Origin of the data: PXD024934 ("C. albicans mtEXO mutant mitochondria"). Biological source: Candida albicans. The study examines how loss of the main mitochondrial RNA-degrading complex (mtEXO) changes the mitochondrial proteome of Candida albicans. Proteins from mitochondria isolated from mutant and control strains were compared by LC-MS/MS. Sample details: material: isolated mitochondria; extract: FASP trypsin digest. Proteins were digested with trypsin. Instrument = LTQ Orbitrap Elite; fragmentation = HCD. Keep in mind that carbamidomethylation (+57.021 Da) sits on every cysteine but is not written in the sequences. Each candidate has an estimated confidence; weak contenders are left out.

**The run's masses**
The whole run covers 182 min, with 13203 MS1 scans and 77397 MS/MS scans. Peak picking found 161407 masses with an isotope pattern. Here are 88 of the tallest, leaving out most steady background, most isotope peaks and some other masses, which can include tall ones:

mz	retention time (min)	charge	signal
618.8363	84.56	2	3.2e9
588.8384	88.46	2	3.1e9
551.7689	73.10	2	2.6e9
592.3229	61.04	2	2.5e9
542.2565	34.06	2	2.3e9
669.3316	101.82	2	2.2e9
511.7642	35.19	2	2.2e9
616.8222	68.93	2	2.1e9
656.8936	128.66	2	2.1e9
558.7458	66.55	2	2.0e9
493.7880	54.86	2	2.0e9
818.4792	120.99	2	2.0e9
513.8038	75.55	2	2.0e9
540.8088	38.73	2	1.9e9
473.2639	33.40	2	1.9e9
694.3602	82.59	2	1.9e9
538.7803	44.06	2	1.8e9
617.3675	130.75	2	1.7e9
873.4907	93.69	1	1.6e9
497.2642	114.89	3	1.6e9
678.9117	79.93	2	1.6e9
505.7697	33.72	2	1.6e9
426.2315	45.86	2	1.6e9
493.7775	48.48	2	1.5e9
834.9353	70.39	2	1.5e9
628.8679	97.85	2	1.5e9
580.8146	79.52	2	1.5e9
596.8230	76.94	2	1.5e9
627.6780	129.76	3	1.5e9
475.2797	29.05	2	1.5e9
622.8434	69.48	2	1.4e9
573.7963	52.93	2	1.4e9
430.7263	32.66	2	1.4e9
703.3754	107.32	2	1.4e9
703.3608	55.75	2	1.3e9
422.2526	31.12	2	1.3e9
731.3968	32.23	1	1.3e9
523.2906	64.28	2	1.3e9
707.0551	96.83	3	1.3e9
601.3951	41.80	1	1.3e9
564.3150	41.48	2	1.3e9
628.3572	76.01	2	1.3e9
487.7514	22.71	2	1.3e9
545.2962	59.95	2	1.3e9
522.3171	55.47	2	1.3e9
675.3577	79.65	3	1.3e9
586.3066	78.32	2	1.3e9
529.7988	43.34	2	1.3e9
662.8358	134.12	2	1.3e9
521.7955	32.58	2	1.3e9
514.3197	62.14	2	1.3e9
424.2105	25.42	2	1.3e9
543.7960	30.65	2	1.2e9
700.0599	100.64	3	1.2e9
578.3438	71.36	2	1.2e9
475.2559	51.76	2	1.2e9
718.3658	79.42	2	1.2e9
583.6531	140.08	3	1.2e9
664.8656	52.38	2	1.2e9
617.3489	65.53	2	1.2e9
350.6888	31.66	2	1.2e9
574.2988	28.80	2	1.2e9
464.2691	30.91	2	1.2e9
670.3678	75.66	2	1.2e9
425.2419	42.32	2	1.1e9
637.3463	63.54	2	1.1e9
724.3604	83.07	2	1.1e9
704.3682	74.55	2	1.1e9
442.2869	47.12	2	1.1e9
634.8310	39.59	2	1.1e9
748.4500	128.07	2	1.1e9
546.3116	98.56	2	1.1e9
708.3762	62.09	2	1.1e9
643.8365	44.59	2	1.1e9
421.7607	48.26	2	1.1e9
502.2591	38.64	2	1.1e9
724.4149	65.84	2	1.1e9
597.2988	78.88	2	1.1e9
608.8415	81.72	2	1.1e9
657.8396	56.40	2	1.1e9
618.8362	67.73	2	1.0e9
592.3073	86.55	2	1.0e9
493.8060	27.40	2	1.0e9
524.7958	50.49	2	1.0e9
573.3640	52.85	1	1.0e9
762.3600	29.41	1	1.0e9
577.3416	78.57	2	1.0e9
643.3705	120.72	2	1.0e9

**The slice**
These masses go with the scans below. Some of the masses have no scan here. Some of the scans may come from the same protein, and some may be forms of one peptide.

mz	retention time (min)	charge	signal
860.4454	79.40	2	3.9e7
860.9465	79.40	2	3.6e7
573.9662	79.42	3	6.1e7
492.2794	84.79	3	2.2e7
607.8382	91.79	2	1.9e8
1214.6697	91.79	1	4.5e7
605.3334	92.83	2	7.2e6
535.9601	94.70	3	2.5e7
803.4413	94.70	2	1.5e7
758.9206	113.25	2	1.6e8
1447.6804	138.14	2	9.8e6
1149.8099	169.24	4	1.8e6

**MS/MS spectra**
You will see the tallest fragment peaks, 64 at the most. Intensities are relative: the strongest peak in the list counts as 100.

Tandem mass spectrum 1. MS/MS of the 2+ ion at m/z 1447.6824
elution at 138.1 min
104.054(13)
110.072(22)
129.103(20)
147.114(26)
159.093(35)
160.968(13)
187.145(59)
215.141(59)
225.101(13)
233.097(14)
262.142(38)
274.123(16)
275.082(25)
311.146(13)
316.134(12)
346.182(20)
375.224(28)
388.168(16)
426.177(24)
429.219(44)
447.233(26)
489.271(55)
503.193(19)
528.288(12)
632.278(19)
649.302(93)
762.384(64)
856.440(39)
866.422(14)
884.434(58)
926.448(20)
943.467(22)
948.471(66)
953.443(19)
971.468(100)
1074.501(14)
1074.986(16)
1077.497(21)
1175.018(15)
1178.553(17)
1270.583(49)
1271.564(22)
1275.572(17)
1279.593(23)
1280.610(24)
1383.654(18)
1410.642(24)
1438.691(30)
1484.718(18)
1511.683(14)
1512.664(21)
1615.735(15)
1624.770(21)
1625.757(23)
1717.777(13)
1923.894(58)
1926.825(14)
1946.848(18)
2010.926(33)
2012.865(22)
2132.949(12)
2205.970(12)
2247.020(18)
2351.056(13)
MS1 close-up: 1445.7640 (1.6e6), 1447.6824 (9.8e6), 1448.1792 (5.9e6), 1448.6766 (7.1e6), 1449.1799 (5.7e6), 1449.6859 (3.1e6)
Candidate sequences:
- TIMTVGSGHSPSDLTMTTEWLCNLDK [99%]
Explained peaks:
- imm M, 104.054
- imm H, 110.072
- y1-H2O, 129.103
- y1, 147.114
- imm W, 159.093
- a2, 187.145
- b2, 215.141
- internal-HS, 225.101
- internal-MT, 233.097
- y2, 262.142
- internal-LC, 274.123
- internal-CN, 275.082
- internal-EW, 316.134
- b3, 346.182
- y3, 375.224
- internal-LCN, 388.168
- b4-H2O, 429.219
- b4, 447.233
- y4, 489.271
- internal-CNLD, 503.193
- b5-H2O, 528.288
- y5-NH3, 632.278
- y5, 649.302
- y6, 762.384
- a9, 856.440
- b9-H2O, 866.422
- b9, 884.434
- a10, 943.467
- y7, 948.471
- b10-H2O, 953.443
- b10, 971.468
- y18 2+, 1074.501
- y8, 1077.497
- y21 2+, 1175.018
- y9, 1178.553
- b13, 1270.583
- y10, 1279.593
- b14, 1383.654
- y11, 1410.642
- parent-H2O 2+, 1438.691
- b15, 1484.718
- y12, 1511.683
- b16, 1615.735
- y13, 1624.770
- y16, 1923.894
- y17, 2010.926
- b20, 2132.949

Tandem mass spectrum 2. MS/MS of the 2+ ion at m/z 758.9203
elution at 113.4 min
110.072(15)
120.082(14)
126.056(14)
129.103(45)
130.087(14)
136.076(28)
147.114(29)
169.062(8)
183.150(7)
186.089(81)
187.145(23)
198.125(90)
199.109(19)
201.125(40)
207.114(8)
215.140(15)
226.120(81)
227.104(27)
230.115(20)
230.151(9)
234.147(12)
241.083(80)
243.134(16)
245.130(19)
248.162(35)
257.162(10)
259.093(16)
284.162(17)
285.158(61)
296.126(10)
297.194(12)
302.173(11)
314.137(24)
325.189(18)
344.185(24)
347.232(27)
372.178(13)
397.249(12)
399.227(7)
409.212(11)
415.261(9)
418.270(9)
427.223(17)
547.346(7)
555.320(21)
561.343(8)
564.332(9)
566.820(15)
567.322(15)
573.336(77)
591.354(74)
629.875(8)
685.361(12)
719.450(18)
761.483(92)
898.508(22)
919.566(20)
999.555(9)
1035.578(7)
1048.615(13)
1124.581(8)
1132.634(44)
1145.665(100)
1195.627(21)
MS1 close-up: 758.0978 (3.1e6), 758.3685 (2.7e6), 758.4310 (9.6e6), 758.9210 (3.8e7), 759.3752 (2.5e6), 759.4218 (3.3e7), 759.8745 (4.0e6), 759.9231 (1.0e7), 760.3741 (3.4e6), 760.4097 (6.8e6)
Candidate sequences:
- (ac)-TDIPESLKPFVTK [99%]
Explained peaks:
- imm F, 120.082
- y1-H2O, 129.103
- y1-NH3, 130.087
- y1, 147.114
- y2-H2O, 230.151
- b2-H2O, 241.083
- y2, 248.162
- b2, 259.093
- internal-PES-H2O, 296.126
- internal-PES, 314.137
- a3, 344.185
- y3, 347.232
- b3, 372.178
- internal-IPES, 427.223
- internal-PESLK, 555.320
- y10-H2O 2+, 564.332
- y10 2+, 573.336
- y5, 591.354
- y11 2+, 629.875
- y6, 719.450
- y8, 919.566
- y9, 1048.615
- y10, 1145.665

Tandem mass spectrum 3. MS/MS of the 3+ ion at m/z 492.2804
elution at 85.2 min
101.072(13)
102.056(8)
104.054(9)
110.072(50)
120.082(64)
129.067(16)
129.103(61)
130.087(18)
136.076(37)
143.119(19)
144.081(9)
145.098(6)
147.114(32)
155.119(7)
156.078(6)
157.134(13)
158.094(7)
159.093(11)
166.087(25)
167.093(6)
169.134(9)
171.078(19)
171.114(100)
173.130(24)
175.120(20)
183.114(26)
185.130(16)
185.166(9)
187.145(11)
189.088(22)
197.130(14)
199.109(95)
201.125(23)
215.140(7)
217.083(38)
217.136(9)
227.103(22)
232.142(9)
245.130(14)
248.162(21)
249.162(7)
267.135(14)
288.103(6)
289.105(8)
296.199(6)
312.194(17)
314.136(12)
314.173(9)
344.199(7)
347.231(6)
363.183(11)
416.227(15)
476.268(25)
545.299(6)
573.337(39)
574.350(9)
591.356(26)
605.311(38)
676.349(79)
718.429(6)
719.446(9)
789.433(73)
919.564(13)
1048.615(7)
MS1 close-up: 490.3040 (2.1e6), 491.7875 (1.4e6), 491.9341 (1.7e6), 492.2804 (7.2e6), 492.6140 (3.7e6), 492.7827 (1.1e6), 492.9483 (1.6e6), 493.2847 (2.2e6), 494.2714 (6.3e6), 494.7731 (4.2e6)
Against scan 2, this peptide measures about 42.01 Da lighter. Shared peaks include that scan's y1, y2, y3, y5, y6, y8, y9 and y10 2+. Moved by the same mass: that scan's b2 to 217.083.
Candidate sequences:
- TDIPESLKPFVTK [99%]
Explained peaks:
- imm E, 102.056
- imm F, 120.082
- y1-H2O, 129.103
- y1-NH3, 130.087
- y1, 147.114
- a2, 189.088
- b2, 217.083
- y2, 248.162
- internal-PES, 314.136
- internal-PFV, 344.199
- y3, 347.231
- y10 2+, 573.337
- y5, 591.356
- y6, 719.446
- y8, 919.564
- y9, 1048.615

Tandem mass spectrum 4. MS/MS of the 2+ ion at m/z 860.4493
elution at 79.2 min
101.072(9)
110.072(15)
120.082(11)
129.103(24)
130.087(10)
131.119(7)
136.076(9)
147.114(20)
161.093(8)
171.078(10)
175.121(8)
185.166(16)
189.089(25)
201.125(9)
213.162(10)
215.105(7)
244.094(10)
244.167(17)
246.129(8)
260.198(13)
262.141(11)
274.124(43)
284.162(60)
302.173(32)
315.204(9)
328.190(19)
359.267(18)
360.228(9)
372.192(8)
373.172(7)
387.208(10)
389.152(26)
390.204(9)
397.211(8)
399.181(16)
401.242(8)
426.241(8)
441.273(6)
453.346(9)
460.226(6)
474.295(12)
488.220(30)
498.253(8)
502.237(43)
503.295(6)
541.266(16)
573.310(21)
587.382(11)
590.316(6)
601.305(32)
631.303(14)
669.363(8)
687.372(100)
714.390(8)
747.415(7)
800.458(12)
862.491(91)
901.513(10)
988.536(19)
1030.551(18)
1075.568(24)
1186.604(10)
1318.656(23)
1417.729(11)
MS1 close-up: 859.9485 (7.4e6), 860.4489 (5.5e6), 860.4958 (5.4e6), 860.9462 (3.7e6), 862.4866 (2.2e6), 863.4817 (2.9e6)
Candidate sequences:
- FNHVLLEEPYYAPK [70%]
Explained peaks:
- imm H, 110.072
- imm F, 120.082
- y1-H2O, 129.103
- y1-NH3, 130.087
- imm Y, 136.076
- y1, 147.114
- y2, 244.167
- y3, 315.204
- b3, 399.181
- b4, 498.253

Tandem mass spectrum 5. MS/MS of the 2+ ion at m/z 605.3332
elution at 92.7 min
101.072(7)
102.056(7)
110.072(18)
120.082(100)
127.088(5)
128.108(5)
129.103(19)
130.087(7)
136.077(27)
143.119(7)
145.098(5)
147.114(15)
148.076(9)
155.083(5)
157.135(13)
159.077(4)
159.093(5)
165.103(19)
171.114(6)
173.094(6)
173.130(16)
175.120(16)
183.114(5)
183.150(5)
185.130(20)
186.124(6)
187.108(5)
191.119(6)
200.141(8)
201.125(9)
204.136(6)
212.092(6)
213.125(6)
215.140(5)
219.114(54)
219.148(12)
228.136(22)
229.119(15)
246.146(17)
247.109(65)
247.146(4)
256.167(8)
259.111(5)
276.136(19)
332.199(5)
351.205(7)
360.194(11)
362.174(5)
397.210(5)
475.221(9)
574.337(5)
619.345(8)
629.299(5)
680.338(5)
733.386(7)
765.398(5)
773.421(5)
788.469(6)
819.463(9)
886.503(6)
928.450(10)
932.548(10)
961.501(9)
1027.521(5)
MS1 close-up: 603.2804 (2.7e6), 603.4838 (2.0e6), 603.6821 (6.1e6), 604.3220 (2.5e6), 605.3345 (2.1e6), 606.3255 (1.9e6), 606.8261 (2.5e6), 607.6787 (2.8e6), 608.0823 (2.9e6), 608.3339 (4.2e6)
Candidate sequences:
- FVDLTVEAGTR via the M+2 peak [25%]
Explained peaks:
- imm E, 102.056
- imm F, 120.082
- y1, 175.120
- a2, 219.148
- b2, 247.146
- b3, 362.174
- y7, 733.386
- y9, 961.501

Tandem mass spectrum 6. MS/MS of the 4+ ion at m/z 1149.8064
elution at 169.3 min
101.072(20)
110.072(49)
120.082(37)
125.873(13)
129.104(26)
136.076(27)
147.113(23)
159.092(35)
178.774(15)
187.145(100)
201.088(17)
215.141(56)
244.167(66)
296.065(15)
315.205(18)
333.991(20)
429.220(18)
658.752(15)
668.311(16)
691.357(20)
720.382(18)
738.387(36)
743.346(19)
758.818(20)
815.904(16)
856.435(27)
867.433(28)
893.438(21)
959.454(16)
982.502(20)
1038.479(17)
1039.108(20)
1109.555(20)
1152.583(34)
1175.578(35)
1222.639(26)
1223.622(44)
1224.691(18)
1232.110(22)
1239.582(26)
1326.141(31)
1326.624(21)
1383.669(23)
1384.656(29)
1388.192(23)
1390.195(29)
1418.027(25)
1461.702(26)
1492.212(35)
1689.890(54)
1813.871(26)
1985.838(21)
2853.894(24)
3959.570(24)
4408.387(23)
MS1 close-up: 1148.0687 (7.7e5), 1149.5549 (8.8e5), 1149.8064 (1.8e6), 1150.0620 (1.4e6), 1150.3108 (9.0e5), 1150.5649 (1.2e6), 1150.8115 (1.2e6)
Compared with scan 1, the neutral mass is about 1701.85 Da heavier. The peaks in common include scan 1's b2, b14 and y1.
Candidate sequences:
- TIMTVGSGHSPSDLTMTTEWLCNLDKFN(deam)HVLLEEPYYAPK [70%]
- TIMTVGSGHSPSDLTMTTEWLCNLDKFNHVLLEEPYYAPK via the M+1 peak [10%]
- TIMTVGSGHSPSDLTMTTEWLCN(deam)LDKFNHVLLEEPYYAPK [5%]
Deamidation and a 13C precursor both add about 1 Da.
Explained peaks (first sequence):
- imm H, 110.072
- imm F, 120.082
- y1-H2O, 129.104
- imm Y, 136.076
- y1, 147.113
- imm W, 159.092
- a2, 187.145
- b2, 215.141
- y2, 244.167
- y3, 315.205
- b4-H2O, 429.220
- y6, 738.387
- y7, 867.433
- b26 3+, 959.454
- y16 2+, 982.502
- y9, 1109.555
- y10, 1222.639
- y20-H2O 2+, 1223.622
- b14, 1383.669
- y22 2+, 1390.195

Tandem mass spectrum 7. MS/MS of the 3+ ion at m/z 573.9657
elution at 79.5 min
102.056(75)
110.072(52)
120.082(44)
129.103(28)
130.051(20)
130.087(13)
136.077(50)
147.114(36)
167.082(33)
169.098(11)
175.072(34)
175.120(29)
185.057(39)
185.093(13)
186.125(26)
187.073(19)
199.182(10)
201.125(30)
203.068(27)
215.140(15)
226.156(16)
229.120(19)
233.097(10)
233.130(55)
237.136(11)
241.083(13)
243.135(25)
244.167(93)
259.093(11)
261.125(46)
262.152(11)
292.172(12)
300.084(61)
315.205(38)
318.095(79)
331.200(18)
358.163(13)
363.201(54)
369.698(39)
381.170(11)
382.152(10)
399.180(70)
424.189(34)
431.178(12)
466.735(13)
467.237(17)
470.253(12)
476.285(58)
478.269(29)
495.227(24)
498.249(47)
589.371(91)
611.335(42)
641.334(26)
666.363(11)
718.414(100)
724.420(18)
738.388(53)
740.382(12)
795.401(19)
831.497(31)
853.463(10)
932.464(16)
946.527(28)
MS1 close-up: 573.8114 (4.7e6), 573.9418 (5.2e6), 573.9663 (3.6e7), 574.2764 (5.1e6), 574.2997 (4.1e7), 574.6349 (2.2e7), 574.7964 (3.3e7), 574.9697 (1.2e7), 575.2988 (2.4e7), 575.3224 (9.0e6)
Candidate sequences:
- FNHVLLEEPYYAPK [99%]
Explained peaks:
- imm E, 102.056
- imm H, 110.072
- imm F, 120.082
- y1-H2O, 129.103
- y1-NH3, 130.087
- imm Y, 136.077
- y1, 147.114
- y2-H2O, 226.156
- y2, 244.167
- y3, 315.205
- y6 2+, 369.698
- b3-H2O, 381.170
- b3-NH3, 382.152
- b3, 399.180
- internal-PYY, 424.189
- a4, 470.253
- y4, 478.269
- internal-PYYA, 495.227
- b4, 498.249
- b5, 611.335
- y5, 641.334
- b6, 724.420
- y6, 738.388
- b7, 853.463

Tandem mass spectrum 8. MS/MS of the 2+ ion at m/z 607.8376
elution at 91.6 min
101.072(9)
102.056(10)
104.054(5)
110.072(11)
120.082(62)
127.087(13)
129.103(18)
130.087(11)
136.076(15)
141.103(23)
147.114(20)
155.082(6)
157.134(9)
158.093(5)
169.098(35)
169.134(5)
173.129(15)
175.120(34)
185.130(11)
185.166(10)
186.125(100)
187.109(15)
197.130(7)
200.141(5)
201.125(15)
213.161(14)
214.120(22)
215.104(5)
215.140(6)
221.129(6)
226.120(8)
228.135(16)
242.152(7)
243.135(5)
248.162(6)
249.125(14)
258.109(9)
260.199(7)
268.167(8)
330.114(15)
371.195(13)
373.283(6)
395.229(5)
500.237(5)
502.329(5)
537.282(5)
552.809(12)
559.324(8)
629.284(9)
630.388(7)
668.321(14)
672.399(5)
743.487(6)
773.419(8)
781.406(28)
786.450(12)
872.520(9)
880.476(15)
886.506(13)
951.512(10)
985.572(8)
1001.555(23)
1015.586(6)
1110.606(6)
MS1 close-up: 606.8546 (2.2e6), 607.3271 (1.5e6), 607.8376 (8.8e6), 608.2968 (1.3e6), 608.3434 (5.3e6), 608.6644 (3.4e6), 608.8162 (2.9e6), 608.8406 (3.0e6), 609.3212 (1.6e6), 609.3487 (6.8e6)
Candidate sequences:
- NVEEIQELIK [99%]
Explained peaks:
- imm Q, 101.072
- imm E, 102.056
- y1-H2O, 129.103
- y1-NH3, 130.087
- y1, 147.114
- a2, 186.125
- b2, 214.120
- y2, 260.199
- internal-EIQ, 371.195
- y3, 373.283
- internal-EEIQ, 500.237
- y4, 502.329
- y5, 630.388
- y7, 872.520
- y8, 1001.555

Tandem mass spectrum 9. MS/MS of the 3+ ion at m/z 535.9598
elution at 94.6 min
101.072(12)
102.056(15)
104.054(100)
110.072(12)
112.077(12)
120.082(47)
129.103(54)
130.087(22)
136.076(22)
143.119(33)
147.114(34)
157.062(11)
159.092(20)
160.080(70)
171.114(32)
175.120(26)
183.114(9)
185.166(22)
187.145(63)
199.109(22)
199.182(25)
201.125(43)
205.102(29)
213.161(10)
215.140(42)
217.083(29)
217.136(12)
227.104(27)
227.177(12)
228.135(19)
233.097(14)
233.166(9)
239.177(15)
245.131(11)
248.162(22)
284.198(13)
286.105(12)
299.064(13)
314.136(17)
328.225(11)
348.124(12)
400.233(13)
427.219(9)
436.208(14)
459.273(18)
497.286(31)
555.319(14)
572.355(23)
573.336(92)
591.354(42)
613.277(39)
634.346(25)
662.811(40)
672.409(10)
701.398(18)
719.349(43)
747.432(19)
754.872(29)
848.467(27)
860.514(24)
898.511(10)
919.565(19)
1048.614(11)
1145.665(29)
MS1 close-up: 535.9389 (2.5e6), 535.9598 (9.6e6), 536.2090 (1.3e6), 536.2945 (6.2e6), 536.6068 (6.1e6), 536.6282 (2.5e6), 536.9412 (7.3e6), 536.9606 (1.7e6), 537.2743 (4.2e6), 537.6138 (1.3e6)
Against scan 3, the neutral mass is about 131.04 Da heavier. Shared peaks include scan 3's y1, y2, y5, y8, y9 and y10 2+. Moved by the same mass: scan 3's b2 to 348.124 (b3 here).
Candidate sequences:
- MTDIPESLKPFVTK [99%]
Explained peaks:
- imm E, 102.056
- imm M, 104.054
- imm F, 120.082
- y1-H2O, 129.103
- y1-NH3, 130.087
- y1, 147.114
- a2, 205.102
- b2, 233.097
- y2, 248.162
- internal-PES, 314.136
- b3, 348.124
- internal-TDIP, 427.219
- internal-PESLK, 555.319
- y10 2+, 573.336
- y5, 591.354
- y8, 919.565
- y9, 1048.614
- y10, 1145.665

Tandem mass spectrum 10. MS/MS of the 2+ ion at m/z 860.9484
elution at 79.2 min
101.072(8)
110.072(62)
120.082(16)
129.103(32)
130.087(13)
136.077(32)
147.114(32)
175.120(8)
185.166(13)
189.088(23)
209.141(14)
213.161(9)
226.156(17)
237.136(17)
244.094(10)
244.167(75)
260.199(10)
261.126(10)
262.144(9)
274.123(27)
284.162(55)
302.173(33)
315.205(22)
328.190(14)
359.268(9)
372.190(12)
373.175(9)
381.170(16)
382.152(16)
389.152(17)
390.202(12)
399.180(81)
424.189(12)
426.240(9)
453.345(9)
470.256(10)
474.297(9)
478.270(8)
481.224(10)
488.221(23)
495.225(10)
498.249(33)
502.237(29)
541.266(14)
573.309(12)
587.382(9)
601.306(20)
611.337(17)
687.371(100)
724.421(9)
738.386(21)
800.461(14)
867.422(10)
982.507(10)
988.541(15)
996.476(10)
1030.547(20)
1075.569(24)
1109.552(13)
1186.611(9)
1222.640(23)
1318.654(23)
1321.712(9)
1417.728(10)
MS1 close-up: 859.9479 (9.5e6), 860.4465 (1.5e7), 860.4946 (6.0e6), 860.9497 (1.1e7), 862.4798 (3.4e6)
Candidate sequences:
- FNHVLLEEPYYAPK via the M+1 peak [99%]
Explained peaks:
- imm H, 110.072
- imm F, 120.082
- y1-H2O, 129.103
- y1-NH3, 130.087
- imm Y, 136.077
- y1, 147.114
- internal-VL-CO, 185.166
- internal-HV-CO, 209.141
- internal-VL, 213.161
- y2-H2O, 226.156
- internal-HV, 237.136
- y2, 244.167
- internal-PY, 261.126
- y3, 315.205
- b3-H2O, 381.170
- b3-NH3, 382.152
- b3, 399.180
- internal-PYY, 424.189
- a4, 470.256
- y4, 478.270
- b4-NH3, 481.224
- internal-PYYA, 495.225
- b4, 498.249
- b5, 611.337
- b6, 724.421
- y6, 738.386
- y7, 867.422
- b8, 982.507
- y8, 996.476
- y9, 1109.552
- y10, 1222.640
- y11, 1321.712

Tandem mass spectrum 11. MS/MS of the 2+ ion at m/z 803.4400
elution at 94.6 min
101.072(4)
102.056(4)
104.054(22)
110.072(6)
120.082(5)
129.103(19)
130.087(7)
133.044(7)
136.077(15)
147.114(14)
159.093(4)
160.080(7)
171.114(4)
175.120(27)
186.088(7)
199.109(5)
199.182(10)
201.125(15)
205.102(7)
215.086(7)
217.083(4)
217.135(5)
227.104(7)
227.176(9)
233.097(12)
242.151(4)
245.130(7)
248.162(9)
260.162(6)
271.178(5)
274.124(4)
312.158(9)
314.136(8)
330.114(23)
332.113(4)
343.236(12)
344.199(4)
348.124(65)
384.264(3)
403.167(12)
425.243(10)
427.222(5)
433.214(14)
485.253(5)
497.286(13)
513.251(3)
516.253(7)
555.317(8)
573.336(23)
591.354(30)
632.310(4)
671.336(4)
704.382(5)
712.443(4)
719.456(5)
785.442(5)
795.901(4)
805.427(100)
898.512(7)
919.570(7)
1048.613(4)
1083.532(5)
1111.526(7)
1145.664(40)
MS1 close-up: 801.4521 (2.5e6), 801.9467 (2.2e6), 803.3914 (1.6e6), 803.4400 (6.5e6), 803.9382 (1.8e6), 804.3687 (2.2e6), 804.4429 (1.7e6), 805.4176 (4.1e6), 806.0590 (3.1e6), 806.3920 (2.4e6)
Same neutral mass as scan 9, in a different charge state and at about the same time. The peaks in common include scan 9's b3, y1, y2, y5, y8, y9, y10 and y10 2+.
Candidate sequences:
- MTDIPESLKPFVTK [90%]
Explained peaks:
- imm E, 102.056
- imm M, 104.054
- imm F, 120.082
- y1-H2O, 129.103
- y1-NH3, 130.087
- y1, 147.114
- a2, 205.102
- b2-H2O, 215.086
- b2, 233.097
- y2, 248.162
- internal-PES, 314.136
- b3-H2O, 330.114
- internal-PFV, 344.199
- b3, 348.124
- internal-TDIP, 427.222
- internal-PESLK, 555.317
- y10 2+, 573.336
- y5, 591.354
- y6, 719.456
- y8, 919.570
- y9, 1048.613
- y10, 1145.664

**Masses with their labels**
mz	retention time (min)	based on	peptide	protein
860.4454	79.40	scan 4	FNHVLLEEPYYAPK (uncertain)	ALO1, if the peptide is right
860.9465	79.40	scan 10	FNHVLLEEPYYAPK via the M+1 peak	ALO1
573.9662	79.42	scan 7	FNHVLLEEPYYAPK	ALO1
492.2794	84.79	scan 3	TDIPESLKPFVTK	ALO1
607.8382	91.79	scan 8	NVEEIQELIK	ALO1
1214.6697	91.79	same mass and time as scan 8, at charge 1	NVEEIQELIK	ALO1
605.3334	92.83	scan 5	FVDLTVEAGTR via the M+2 peak (only a guess)	ALO1, if the peptide is right
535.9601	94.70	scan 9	MTDIPESLKPFVTK	ALO1
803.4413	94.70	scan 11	MTDIPESLKPFVTK	ALO1
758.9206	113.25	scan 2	(ac)-TDIPESLKPFVTK	ALO1
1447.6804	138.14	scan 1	TIMTVGSGHSPSDLTMTTEWLCNLDK	ALO1
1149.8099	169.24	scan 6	TIMTVGSGHSPSDLTMTTEWLCNLDKFN(deam)HVLLEEPYYAPK (uncertain)	ALO1

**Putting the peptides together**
- Scans 1, 2, 3, 6, 7, 8, 9, 10 and 11: 6 peptides of D-arabinono-1,4-lactone oxidase (ALO1, O93852). These scans cover residues 1-14, 37-46 and 54-93 of its 557 residues. Scans 4 and 5 may belong here too.